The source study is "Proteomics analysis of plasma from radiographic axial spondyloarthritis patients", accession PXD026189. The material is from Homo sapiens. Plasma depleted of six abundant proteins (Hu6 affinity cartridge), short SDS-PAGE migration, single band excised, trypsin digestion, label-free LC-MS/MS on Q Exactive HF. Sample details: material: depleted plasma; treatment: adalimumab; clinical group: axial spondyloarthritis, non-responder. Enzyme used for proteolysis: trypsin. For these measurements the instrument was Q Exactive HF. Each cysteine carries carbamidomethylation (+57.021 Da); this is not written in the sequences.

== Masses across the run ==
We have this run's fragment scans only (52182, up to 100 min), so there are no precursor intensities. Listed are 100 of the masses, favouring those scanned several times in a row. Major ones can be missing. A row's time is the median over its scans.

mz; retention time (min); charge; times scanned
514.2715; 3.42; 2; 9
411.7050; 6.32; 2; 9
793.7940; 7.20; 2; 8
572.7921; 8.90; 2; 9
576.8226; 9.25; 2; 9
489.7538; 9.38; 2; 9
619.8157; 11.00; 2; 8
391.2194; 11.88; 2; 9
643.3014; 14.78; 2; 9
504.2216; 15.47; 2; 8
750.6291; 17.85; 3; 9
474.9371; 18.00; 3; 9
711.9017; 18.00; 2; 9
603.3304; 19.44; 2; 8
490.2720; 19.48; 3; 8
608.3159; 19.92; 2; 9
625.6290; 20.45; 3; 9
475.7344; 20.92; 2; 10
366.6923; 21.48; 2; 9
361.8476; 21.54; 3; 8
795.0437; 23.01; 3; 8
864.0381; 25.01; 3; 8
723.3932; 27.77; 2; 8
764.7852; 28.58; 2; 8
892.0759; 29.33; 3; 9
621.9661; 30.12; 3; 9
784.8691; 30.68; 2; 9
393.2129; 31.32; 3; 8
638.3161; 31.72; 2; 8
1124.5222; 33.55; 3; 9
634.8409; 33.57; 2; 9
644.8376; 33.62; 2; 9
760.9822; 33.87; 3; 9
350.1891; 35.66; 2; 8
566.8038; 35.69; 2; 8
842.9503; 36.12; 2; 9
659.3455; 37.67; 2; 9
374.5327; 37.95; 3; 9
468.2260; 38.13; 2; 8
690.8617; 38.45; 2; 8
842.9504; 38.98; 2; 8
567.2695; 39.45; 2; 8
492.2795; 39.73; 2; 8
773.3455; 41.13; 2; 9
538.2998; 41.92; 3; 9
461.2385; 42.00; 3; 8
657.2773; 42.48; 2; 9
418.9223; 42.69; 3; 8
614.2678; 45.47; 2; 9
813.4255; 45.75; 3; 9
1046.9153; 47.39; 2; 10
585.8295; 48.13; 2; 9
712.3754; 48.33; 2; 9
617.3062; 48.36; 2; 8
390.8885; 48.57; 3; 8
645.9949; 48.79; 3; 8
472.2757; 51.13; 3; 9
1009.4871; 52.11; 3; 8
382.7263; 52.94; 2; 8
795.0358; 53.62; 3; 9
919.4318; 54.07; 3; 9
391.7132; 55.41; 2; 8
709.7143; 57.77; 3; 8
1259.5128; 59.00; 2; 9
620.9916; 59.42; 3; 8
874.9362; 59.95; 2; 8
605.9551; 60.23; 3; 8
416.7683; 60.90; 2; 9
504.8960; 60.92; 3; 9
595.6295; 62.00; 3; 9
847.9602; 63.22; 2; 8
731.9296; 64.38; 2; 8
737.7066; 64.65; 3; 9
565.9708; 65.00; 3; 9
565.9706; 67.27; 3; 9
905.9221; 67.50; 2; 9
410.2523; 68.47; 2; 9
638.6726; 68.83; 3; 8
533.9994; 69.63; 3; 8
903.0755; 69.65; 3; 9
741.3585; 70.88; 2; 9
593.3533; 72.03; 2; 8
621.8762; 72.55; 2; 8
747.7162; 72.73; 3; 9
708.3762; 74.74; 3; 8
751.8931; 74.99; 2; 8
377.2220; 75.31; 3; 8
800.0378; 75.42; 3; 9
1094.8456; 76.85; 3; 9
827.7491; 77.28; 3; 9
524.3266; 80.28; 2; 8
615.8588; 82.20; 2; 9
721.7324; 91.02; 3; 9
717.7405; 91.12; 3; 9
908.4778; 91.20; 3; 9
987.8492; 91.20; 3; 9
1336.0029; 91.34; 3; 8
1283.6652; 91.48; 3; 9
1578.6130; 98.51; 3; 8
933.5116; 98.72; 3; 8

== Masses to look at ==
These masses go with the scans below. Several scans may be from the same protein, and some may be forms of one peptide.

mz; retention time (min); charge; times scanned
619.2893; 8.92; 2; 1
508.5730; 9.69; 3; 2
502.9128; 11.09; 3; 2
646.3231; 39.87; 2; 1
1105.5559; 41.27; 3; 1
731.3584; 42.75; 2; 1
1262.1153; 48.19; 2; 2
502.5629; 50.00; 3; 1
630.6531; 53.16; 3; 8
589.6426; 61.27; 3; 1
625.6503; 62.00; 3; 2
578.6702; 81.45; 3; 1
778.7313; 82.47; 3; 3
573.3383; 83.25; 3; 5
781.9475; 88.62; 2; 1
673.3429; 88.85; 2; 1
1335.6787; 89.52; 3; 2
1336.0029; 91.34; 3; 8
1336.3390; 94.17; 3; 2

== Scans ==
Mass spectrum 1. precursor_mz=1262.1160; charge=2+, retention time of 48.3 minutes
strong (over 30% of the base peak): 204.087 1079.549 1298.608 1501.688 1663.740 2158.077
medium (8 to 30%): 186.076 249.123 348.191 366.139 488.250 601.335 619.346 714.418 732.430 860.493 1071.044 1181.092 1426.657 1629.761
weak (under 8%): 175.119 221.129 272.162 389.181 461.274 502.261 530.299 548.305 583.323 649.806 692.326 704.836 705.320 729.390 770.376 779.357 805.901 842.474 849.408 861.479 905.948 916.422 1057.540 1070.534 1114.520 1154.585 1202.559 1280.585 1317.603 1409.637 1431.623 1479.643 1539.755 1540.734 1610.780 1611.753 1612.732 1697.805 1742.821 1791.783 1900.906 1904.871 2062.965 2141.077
Fragment ions: y1 175.119; y6 692.326; y7 779.357; y8 916.422; y10 1114.520; y12 1298.608; y12^2+ 649.806; y13 1426.657; y14 1539.755; y14^2+ 770.376; y15 1610.780; y15^2+ 805.901; y16 1697.805; y16^2+ 849.408; y17^2+ 905.948; b2 249.123; b3 348.191; b4 461.274; b5 548.305; b6 619.346; b7 732.430; b8 860.493; y12-18 1280.585; y13-17 1409.637; y13-18^2+ 704.836; y13-17^2+ 705.320; b5-18 530.299; b6-18 601.335; b7-18 714.418; b8-18 842.474; a2 221.129; ox HexNAc-H2O 186.076; ox HexNAc 204.087; ox HexHexNAc 366.139; Y0^2+ 1079.549; Y1^2+ 1181.092; Y0 2158.077; internal LSA 272.162
Best candidate: TFVLSALQPSPTHSSSNTQR plus O-linked sugar of composition HexNAc1Hex1 (+365.132 Da), site not determined
Match confidence: 90%

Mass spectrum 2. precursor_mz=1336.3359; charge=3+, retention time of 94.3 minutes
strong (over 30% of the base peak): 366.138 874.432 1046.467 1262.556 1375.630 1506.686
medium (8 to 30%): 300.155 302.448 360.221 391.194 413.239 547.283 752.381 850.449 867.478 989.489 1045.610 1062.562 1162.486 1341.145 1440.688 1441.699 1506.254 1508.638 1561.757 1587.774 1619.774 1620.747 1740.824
Fragment ions: y3 391.194; y5 547.283; y8 874.432; y10 1046.467; y12 1262.556; y13 1375.630; y14 1506.686; y15 1619.774; y25^2+ 1341.145; y32^2+ 1740.824; b3 300.155; b4 413.239; b7-17 752.381
Best candidate: GIEILN[Deamidated]QVQESLPELSNHASILIMLTDGDPTEGVTDR picked at isotope +1
Match confidence: 45%
Next best: GIEILNQVQESLPELSN[Deamidated]HASILIMLTDGDPTEGVTDR picked at isotope +1 (15%); GIEILNQ[Deamidated]VQ[Deamidated]ESLPELSNHASILIMLTDGDPTEGVTDR (10%); GIEILN[Deamidated]Q[Deamidated]VQESLPELSNHASILIMLTDGDPTEGVTDR (10%)

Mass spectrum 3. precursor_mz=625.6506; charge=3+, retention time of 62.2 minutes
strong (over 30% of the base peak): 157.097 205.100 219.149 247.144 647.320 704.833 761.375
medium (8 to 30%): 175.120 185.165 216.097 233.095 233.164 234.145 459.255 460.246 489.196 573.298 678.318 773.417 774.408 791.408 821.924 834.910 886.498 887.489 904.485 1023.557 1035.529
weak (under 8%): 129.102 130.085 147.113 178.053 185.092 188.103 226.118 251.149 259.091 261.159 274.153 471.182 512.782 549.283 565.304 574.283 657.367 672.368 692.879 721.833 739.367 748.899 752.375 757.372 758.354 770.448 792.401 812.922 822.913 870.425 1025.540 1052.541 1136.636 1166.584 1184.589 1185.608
Fragment ions: y1 147.113; y2 234.145; y4 459.255; y5 573.298; y6 672.368; y7 773.417; y8 886.498; y9 1023.557; y10 1136.636; y12^2+ 692.879; y14^2+ 821.924; b2 233.095; b13^2+ 757.372; y1-18 129.102; y1-17 130.085; y14-18^2+ 812.922; a2 205.100
Best candidate: TMEQ[Deamidated]FTIHLTVNPQSK
Match confidence: 95%

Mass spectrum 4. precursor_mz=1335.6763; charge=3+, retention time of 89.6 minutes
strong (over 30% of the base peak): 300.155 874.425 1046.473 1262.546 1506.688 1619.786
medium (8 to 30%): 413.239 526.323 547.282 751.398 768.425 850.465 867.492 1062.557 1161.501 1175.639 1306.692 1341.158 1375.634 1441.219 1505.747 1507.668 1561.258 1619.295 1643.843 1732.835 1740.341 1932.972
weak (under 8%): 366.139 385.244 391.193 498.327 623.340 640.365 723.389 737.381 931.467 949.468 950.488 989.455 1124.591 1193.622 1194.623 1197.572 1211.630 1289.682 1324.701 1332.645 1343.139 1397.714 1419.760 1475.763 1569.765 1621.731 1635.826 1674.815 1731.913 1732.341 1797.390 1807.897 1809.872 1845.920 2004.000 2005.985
Fragment ions: y3 391.193; y5 547.282; y8 874.425; y9 989.455; y10 1046.473; y11 1161.501; y12 1262.546; y13 1375.634; y14 1506.688; y16 1732.835; y17 1845.920; y18 1932.972; y19 2004.000; y25^2+ 1341.158; y26^2+ 1397.714; y27^2+ 1441.219; y28^2+ 1505.747; y29^2+ 1569.765; y30^2+ 1619.295; y32^2+ 1740.341; b3 300.155; b4 413.239; b5 526.323; b6 640.365; b7 768.425; b8 867.492; b10 1124.591; b11 1211.630; b12 1324.701; b22^2+ 1193.622; b34^2+ 1807.897; y25-17^2+ 1332.645; y29-17^2+ 1561.258; y31-17^2+ 1674.815; b6-17 623.340; b7-17 751.398; b8-17 850.465; b12-18 1306.692; a4 385.244; a5 498.327
Best candidate: GIEILNQVQESLPELSNHASILIMLTDGDPTEGVTDR
Match confidence: 99%

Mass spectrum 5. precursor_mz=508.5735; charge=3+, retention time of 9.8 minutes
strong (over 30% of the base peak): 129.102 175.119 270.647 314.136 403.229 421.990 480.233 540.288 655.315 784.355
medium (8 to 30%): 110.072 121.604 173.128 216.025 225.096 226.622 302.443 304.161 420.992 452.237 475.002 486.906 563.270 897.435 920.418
Fragment ions: y1 175.119; y2 304.161; y3 403.229; y4 540.288; y4^2+ 270.647; y5 655.315; y6 784.355; y7 897.435; b4 480.233; b5^2+ 314.136; b5-64 563.270; b8-64 920.418; a4 452.237; imm. H 110.072
Best candidate: ERGHM[Oxidation]LEN[Deamidated]HVER
Match confidence: 99%

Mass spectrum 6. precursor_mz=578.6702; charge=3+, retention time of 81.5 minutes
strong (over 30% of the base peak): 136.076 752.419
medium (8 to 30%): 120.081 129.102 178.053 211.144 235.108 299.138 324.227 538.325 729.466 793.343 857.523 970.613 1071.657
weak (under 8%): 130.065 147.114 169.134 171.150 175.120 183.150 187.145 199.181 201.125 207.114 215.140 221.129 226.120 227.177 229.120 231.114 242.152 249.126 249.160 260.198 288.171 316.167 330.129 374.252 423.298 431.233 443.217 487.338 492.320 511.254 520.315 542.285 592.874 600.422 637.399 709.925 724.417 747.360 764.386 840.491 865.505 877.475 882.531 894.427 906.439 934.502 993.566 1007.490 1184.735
Fragment ions: y1 175.120; y3 374.252; y4 487.338; y5 600.422; y6 729.466; y7 857.523; y8 970.613; y9 1071.657; y10 1184.735; y10^2+ 592.874; y12^2+ 709.925; b2 316.167; y7-17 840.491; a2 288.171; imm. Y 136.076
Best candidate: LW[Oxidation]AYLTIQELLAKR
Match confidence: 75%

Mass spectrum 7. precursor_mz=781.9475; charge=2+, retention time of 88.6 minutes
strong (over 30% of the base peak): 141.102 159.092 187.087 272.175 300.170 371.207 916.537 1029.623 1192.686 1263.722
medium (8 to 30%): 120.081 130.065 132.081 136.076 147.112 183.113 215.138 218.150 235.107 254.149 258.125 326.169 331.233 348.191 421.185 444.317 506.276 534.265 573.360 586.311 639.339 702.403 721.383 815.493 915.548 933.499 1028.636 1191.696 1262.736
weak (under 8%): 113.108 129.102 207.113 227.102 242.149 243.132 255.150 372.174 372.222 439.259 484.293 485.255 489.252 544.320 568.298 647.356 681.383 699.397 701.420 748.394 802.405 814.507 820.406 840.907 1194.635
Fragment ions: y1 147.112; y2 218.150; y3 331.233; y4 444.317; y5 573.360; y6 702.403; y7 815.493; y8 916.537; y9 1029.623; y10 1192.686; y11 1263.722; b2 300.170; b3 371.207; b4 534.265; b5 647.356; b6 748.394; y1-18 129.102; a2 272.175; a4 506.276; internal AY-28 207.113; internal LT 215.138; internal AY 235.107; internal IQ[Deamidated] 243.132; internal WA 258.125; internal AYL 348.191; internal IQ[Deamidated]E 372.174; internal WAY 421.185; imm. Y 136.076; imm. W 159.092
Best candidate: LWAYLTIQ[Deamidated]ELLAK
Match confidence: 98%

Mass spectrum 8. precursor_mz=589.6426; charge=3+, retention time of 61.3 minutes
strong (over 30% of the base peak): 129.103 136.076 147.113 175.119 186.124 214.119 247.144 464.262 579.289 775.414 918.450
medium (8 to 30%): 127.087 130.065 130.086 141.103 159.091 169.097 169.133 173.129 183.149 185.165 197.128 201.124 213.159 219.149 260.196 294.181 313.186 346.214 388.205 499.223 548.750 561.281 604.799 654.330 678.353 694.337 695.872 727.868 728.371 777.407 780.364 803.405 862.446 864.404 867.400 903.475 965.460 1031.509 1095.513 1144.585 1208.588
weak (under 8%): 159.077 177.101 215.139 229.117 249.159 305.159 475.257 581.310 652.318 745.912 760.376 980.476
Fragment ions: y1 147.113; y7 780.364; y8 867.400; y9 980.476; y10 1095.513; y11 1208.588; y11^2+ 604.799; y12^2+ 654.330; y13^2+ 727.868; y14^2+ 777.407; b2 214.119; b3 313.186; y1-18 129.103; y1-17 130.086; y10-64 1031.509; y13-64^2+ 695.872; a2 186.124; internal VVF 346.214; internal FVID 475.257; y13^2+ iso1 728.371
Best candidate: NVVFVIDISGSM[Oxidation]RGQ[Deamidated]K
Match confidence: 95%

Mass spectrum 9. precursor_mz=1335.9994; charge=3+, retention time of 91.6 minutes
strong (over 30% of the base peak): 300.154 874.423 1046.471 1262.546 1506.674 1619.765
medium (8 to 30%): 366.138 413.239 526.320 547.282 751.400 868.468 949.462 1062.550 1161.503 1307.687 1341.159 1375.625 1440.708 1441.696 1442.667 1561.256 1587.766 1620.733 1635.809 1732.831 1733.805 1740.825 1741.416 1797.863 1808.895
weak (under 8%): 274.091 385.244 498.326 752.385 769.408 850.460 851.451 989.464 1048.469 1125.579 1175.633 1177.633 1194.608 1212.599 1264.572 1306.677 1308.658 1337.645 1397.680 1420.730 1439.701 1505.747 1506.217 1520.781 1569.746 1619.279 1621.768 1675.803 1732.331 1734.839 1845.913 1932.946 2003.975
Relative to scan 4, this peptide measures about 0.97 Da heavier. Shared peaks include that scan's y16, y17, y18, y19, y25^2+, y28^2+, y29^2+ and y30^2+. Moved by the same mass, divided by the ion's charge: scan 4's b7 to 769.408, b8 to 868.468, b10 to 1125.579, b11 to 1212.599, y32^2+ to 1740.825.
Fragment ions: y5 547.282; y8 874.423; y9 989.464; y10 1046.471; y11 1161.503; y12 1262.546; y13 1375.625; y14 1506.674; y15 1619.765; y16 1732.831; y17 1845.913; y18 1932.946; y19 2003.975; y25^2+ 1341.159; y26^2+ 1397.680; y28^2+ 1505.747; y29^2+ 1569.746; y30^2+ 1619.279; y32^2+ 1740.825; b3 300.154; b4 413.239; b5 526.320; b7 769.408; b8 868.468; b10 1125.579; b11 1212.599; y29-17^2+ 1561.256; y32-17^2+ 1732.331; b7-18 751.400; b7-17 752.385; b8-18 850.460; b8-17 851.451; b11-18 1194.608; b12-18 1307.687; b12-17 1308.658; a4 385.244; a5 498.326
Best candidate: GIEILNQ[Deamidated]VQESLPELSNHASILIMLTDGDPTEGVTDR
Match confidence: 50%
Next best: GIEILN[Deamidated]QVQESLPELSNHASILIMLTDGDPTEGVTDR (45%)
The doubt is over which residue is modified.

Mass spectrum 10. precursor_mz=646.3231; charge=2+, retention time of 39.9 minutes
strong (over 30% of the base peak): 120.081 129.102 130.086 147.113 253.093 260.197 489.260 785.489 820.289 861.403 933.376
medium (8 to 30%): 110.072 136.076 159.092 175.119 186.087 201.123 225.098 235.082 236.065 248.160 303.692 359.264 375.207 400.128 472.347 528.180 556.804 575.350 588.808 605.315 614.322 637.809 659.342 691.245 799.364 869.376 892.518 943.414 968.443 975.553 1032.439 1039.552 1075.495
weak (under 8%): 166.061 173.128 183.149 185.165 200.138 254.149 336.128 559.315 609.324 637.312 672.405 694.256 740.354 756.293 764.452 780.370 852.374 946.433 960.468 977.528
Fragment ions: y1 147.113; y2 260.197; y3 359.264; y4 472.347; y6 764.452; y7 892.518; y8 1039.552; y9^2+ 588.808; b2 253.093; b3 400.128; b4 528.180; b5 691.245; b6 820.289; b7 933.376; b8 1032.439; y1-18 129.102; y1-17 130.086; y8-64 975.553; y9-64^2+ 556.804; b2-18 235.082; b2-17 236.065; b3-64 336.128; b6-64 756.293; b7-64 869.376; b8-64 968.443; a2 225.098; precursor-64^2+ 614.322; precursor-18^2+ 637.312; precursor-17^2+ 637.809; imm. H 110.072; imm. Y 136.076
Best candidate: N[Deamidated]HM[Oxidation]QYEIVIK
Match confidence: 99%

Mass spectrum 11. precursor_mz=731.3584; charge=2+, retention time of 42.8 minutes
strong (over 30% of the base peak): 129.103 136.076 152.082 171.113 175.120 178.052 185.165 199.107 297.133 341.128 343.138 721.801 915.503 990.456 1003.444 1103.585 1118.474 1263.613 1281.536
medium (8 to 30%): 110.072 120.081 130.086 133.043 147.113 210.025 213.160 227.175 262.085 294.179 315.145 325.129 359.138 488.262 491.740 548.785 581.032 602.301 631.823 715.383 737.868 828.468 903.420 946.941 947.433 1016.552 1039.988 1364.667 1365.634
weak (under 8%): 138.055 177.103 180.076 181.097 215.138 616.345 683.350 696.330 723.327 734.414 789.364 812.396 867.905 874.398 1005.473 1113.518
Fragment ions: y1 147.113; y2 294.179; y4 488.262; y5 602.301; y6 715.383; y7 828.468; y8 915.503; y9 1016.552; y10 1103.585; y11 1263.613; y12 1364.667; b2 199.107; b3 359.138; y1-18 129.103; y1-17 130.086; b2-18 181.097; b3-18 341.128; a2 171.113; imm. H 110.072; imm. F 120.081; imm. C(cam) 133.043
Best candidate: PTCSTSLLNGHFK
Match confidence: 99%

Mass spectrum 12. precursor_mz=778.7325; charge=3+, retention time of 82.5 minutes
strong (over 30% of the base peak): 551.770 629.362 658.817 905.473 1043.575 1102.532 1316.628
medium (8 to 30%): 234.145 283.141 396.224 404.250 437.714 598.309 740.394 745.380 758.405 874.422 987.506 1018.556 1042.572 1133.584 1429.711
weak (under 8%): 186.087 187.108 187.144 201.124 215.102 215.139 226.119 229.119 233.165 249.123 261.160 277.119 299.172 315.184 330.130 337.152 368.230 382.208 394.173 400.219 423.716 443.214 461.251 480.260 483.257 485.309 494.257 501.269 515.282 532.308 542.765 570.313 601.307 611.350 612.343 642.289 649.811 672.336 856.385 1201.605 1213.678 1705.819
Fragment ions: y2 234.145; y4 404.250; y5 532.308; y6 629.362; y6^2+ 315.184; y7 758.405; y8 905.473; y9 1018.556; y10 1133.584; b4 461.251; b5 598.309; b6 745.380; b7 874.422; b7^2+ 437.714; b8 987.506; b8^2+ 494.257; b9 1102.532; b9^2+ 551.770; b10 1201.605; b10^2+ 601.307; b11 1316.628; b11^2+ 658.817; b12 1429.711; b14 1705.819; y5-17 515.282; y6-18 611.350; y7-18 740.394; y9-17^2+ 501.269; b9-18^2+ 542.765; b11-18^2+ 649.811; a5 570.313; internal QG 186.087; internal DV-28 187.108; internal IS 201.124; internal DV 215.102; internal PQ 226.119; internal ID 229.119; internal IF-28 233.165; internal FE-28 249.123; internal IF 261.160; internal FE 277.119; internal PQG 283.141; internal QGI 299.172; internal DVD 330.130; internal PQGI 396.224; internal IDVD 443.214; internal PQGIS 483.257
Best candidate: [Gln->pyro-Glu]-QLVHHFEIDVDIFEPQGISK
Match confidence: 99%

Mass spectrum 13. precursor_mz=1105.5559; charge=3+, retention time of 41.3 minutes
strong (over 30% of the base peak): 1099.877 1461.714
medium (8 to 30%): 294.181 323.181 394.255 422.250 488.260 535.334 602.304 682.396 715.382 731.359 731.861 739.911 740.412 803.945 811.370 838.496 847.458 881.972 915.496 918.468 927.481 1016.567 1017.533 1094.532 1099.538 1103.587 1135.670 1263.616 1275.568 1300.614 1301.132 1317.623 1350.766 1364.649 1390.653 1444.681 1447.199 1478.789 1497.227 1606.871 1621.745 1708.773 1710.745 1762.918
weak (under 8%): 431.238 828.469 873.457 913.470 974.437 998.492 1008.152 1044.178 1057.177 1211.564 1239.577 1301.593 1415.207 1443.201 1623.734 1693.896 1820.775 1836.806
Relative to scan 11, this peptide measures about 1852.94 Da heavier. The peaks in common include that scan's y5, y6, y7, y8, y9, y10, y11 and y12.
Fragment ions: y2 294.181; y3 431.238; y4 488.260; y5 602.304; y6 715.382; y7 828.469; y8 915.496; y9 1016.567; y10 1103.587; y11 1263.616; y12 1364.649; y13 1461.714; y13^2+ 731.359; y14 1621.745; y14^2+ 811.370; y15 1708.773; y16 1836.806; y24^2+ 1390.653; y25^2+ 1447.199; b3 323.181; b4 422.250; b5 535.334; b6 682.396; b7 838.496; b10 1135.670; b12 1350.766; b13^2+ 739.911; b14 1606.871; b14^2+ 803.945; b15 1693.896; b15^2+ 847.458; b16^2+ 927.481; b23^2+ 1300.614; y13-17 1444.681; y17-17^2+ 974.437; b16-18^2+ 918.468; b18-18^2+ 1017.533; a4 394.255; precursor-18^3+ 1099.538; precursor-17^3+ 1099.877; y13^2+ iso1 731.861; b13^2+ iso1 740.412
Best candidate: KGHVLFRPTVSQQQSCPTCSTSLLNGHFK
Match confidence: 99%

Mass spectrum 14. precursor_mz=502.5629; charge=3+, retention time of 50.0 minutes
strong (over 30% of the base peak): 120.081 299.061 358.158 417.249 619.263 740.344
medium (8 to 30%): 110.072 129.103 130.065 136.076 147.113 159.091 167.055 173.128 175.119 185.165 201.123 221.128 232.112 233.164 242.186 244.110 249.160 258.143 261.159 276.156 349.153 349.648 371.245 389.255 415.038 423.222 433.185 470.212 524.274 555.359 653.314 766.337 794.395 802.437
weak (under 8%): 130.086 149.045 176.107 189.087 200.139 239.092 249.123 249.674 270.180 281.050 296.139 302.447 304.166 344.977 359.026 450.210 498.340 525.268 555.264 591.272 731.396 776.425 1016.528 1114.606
Fragment ions: y1 147.113; y2 276.156; y3 423.222; y4 524.274; y5 653.314; y6 740.344; b3 433.185; b4 619.263; b5 766.337; y1-18 129.103; y1-17 130.086; y2-18 258.143; b4-64 555.264; a4 591.272; imm. F 120.081; imm. W 159.091
Best candidate: M[Oxidation]REWFSETFQ[Deamidated]K
Match confidence: 95%

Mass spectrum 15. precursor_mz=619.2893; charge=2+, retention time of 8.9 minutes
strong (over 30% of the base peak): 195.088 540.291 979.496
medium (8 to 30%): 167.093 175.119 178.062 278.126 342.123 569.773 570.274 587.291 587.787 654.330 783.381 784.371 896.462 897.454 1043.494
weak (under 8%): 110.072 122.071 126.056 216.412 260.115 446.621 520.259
Fragment ions: y1 175.119; y4 540.291; y5 654.330; y6 783.381; y7 896.462; y8 1043.494; b2 195.088; b3 342.123; y8-64 979.496; b3-64 278.126; a2 167.093; precursor-64^2+ 587.291; imm. H 110.072
Best candidate: GHM[Oxidation]LENHVER
Match confidence: 99%

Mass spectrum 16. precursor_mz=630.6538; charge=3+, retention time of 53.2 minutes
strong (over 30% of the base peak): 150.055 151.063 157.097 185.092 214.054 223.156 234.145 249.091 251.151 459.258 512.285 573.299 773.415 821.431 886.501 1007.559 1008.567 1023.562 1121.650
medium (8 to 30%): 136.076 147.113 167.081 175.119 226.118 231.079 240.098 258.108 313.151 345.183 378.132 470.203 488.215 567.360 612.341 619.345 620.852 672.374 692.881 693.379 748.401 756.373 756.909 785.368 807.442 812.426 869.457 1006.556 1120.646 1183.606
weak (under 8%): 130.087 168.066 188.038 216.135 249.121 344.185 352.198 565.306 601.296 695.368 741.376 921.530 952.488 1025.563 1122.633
Compared with scan 3, the neutral mass is about 15.01 Da heavier. Shared peaks include scan 3's y2, y4, y5, y6, y7, y8, y9 and y12^2+.
Fragment ions: y1 147.113; y2 234.145; y4 459.258; y5 573.299; y6 672.374; y7 773.415; y8 886.501; y9 1023.562; y9^2+ 512.285; y11^2+ 619.345; y12^2+ 692.881; y13^2+ 756.909; y14^2+ 821.431; b2 249.091; b3 378.132; y1-17 130.087; y2-18 216.135; y3-17 345.183; y13-17^2+ 748.401; y14-18^2+ 812.426; b2-64 185.092; b2-18 231.079; b13-17^2+ 756.373; internal IH-28 223.156; internal PQ 226.118; internal EQ-18 240.098; internal IH 251.151; internal EQ 258.108; internal PQS 313.151; internal TIH 352.198; y12^2+ iso1 693.379
Best candidate: TM[Oxidation]EQFTIHLTVNPQSK
Match confidence: 99%

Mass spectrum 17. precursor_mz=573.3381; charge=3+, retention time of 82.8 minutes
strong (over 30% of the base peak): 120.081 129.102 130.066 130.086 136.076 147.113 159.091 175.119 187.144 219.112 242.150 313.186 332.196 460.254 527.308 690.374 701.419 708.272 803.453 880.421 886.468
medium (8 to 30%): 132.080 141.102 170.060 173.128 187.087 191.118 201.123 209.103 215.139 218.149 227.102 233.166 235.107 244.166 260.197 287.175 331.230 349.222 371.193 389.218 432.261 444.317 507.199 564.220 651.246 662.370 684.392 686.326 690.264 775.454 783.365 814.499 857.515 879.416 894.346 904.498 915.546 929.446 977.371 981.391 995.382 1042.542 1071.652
Relative to scan 7, the neutral mass is about 155.11 Da heavier. Shared peaks include scan 7's y1, y2, y3 and y4.
Fragment ions: y1 147.113; y2 218.149; y3 331.230; y4 444.317; y6 701.419; y7 814.499; y8 915.546; b4 527.308; b5 690.374; b6 803.453; b7 904.498; y1-18 129.102; y1-17 130.086; y2-17 201.123; y6-17 684.392; a5 662.370; a6 775.454; internal IQE 371.193; imm. Y 136.076; imm. W 159.091
Best candidate: RLWAYLTIQELLAK
Match confidence: 99%

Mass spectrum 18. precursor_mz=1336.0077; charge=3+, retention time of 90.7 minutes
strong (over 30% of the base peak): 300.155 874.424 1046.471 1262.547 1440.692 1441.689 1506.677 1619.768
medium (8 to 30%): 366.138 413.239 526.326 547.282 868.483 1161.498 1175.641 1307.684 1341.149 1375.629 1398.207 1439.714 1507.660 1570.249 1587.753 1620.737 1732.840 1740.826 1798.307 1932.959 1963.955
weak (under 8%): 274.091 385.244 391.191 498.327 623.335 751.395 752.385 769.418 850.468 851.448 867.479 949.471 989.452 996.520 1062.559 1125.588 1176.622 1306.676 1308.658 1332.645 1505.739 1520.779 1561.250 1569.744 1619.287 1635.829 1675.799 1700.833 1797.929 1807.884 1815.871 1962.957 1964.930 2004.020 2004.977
Compared with scan 4, this peptide measures about 0.99 Da heavier. The peaks in common include that scan's y14, y16, y18, y19, y25^2+, y28^2+, y29^2+ and y30^2+. Moved by the same mass, divided by the ion's charge: that scan's b7 to 769.418, b8 to 868.483, b10 to 1125.588, y32^2+ to 1740.826.
Fragment ions: y3 391.191; y5 547.282; y8 874.424; y9 989.452; y10 1046.471; y11 1161.498; y12 1262.547; y13 1375.629; y14 1506.677; y15 1619.768; y16 1732.840; y18 1932.959; y19 2004.020; y25^2+ 1341.149; y28^2+ 1505.739; y29^2+ 1569.744; y30^2+ 1619.287; y32^2+ 1740.826; b3 300.155; b4 413.239; b5 526.326; b7 769.418; b8 868.483; b9 996.520; b10 1125.588; y25-17^2+ 1332.645; y29-17^2+ 1561.250; b6-17 623.335; b7-18 751.395; b7-17 752.385; b8-18 850.468; b8-17 851.448; b12-18 1307.684; b12-17 1308.658; a4 385.244; a5 498.327; y29^2+ iso1 1570.249
Best candidate: GIEILNQ[Deamidated]VQESLPELSNHASILIMLTDGDPTEGVTDR
Match confidence: 55%
Next best: GIEILN[Deamidated]QVQESLPELSNHASILIMLTDGDPTEGVTDR (45%)
The doubt is over which residue is modified.

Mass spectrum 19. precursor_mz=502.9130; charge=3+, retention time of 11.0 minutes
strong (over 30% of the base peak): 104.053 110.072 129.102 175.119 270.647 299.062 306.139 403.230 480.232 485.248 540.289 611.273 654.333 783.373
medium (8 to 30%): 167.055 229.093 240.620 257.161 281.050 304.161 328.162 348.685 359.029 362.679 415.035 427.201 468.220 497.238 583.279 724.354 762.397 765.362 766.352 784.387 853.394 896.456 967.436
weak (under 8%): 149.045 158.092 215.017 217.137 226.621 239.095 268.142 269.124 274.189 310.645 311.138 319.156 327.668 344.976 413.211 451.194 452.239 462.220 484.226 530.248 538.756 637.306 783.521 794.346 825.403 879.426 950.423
Against scan 5, this peptide measures about 16.98 Da lighter. Shared peaks include that scan's b4, y1, y2, y3, y4 and y4^2+.
Fragment ions: y1 175.119; y2 304.161; y3 403.230; y4 540.289; y4^2+ 270.647; y5 654.333; y5^2+ 327.668; y6 783.373; y7 896.456; b4 480.232; b4^2+ 240.620; b5 611.273; b5^2+ 306.139; b6 724.354; b6^2+ 362.679; b7 853.394; b7^2+ 427.201; b8 967.436; b8^2+ 484.226; y1-17 158.092; y5-17 637.306; y5-17^2+ 319.156; y6-18 765.362; y6-17 766.352; y7-17 879.426; b2-18 268.142; b2-17 269.124; b4-18 462.220; b8-17 950.423; a4 452.239; a5 583.279; a7 825.403; precursor-17^3+ 497.238; imm. M 104.053; imm. H 110.072
Best candidate: ERGHMLENHVER
Match confidence: 99%

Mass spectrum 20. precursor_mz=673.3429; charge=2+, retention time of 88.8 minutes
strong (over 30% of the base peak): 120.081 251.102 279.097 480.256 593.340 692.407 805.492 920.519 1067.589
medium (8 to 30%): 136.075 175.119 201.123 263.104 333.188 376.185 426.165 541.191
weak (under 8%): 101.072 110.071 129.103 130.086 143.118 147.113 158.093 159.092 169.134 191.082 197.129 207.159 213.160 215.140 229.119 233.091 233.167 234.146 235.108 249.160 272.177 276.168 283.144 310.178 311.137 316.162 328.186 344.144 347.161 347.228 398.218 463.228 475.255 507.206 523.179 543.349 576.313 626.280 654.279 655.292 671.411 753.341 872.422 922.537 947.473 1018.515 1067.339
Fragment ions: y1 175.119; y2 276.168; y3 333.188; y4 480.256; y5 593.340; y6 692.407; y7 805.492; y8 920.519; y9 1067.589; b2 279.097; b3 426.165; b4 541.191; b5 654.279; b6 753.341; y1-17 158.093; y3-17 316.162; y4-17 463.228; y5-17 576.313; b4-18 523.179; a2 251.102; a5 626.280; internal DL-28 201.123; internal LV 213.160; internal DL 229.119; internal FD-28 235.108; internal FD 263.104; internal YF-28 283.144; internal YF 311.137; internal DLV 328.186; internal FDL 376.185; internal FDLV 475.255; imm. F 120.081; imm. Y 136.075
Best candidate: DYFDLVLFGTR
Match confidence: 99%

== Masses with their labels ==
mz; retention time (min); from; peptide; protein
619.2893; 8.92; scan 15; GHM[Oxidation]LENHVER; ITIH1
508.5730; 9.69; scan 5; ERGHM[Oxidation]LEN[Deamidated]HVER; ITIH1
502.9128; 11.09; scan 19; ERGHMLENHVER; ITIH1
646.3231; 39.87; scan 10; N[Deamidated]HM[Oxidation]QYEIVIK; ITIH1
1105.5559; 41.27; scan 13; KGHVLFRPTVSQQQSCPTCSTSLLNGHFK; ITIH1
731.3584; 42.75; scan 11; PTCSTSLLNGHFK; ITIH1
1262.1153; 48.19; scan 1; TFVLSALQPSPTHSSSNTQR plus O-linked sugar of composition HexNAc1Hex1 (+365.132 Da), site not determined; ITIH1
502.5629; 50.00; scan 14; M[Oxidation]REWFSETFQ[Deamidated]K; APOC1
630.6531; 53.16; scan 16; TM[Oxidation]EQFTIHLTVNPQSK; ITIH1
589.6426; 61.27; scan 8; NVVFVIDISGSM[Oxidation]RGQ[Deamidated]K; ITIH1
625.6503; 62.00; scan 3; TMEQ[Deamidated]FTIHLTVNPQSK; ITIH1
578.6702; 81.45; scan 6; LW[Oxidation]AYLTIQELLAKR (uncertain); ITIH1, if the peptide is right
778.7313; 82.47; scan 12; [Gln->pyro-Glu]-QLVHHFEIDVDIFEPQGISK; ITIH1
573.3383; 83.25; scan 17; RLWAYLTIQELLAK; ITIH1
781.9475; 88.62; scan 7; LWAYLTIQ[Deamidated]ELLAK; ITIH1
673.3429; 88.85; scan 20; DYFDLVLFGTR; ITIH1
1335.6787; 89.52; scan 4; GIEILNQVQESLPELSNHASILIMLTDGDPTEGVTDR; ITIH1
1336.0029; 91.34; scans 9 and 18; GIEILNQ[Deamidated]VQESLPELSNHASILIMLTDGDPTEGVTDR (site uncertain); ITIH1
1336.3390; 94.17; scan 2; GIEILN[Deamidated]QVQESLPELSNHASILIMLTDGDPTEGVTDR picked at isotope +1 (only a guess); ITIH1, if the peptide is right

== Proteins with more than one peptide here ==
- Scans 1, 3, 4, 5, 7, 8, 9, 10, 11, 12, 13, 15, 16, 17, 18, 19 and 20: 13 peptides of Inter-alpha-trypsin inhibitor heavy chain H1 (ITIH1, P19827). These scans cover residues 142-157, 171-180, 185-204, 229-257, 292-307, 326-336, 377-413, 553-577 and 642-661 of its 911 residues. Scans 2 and 6 may belong here too.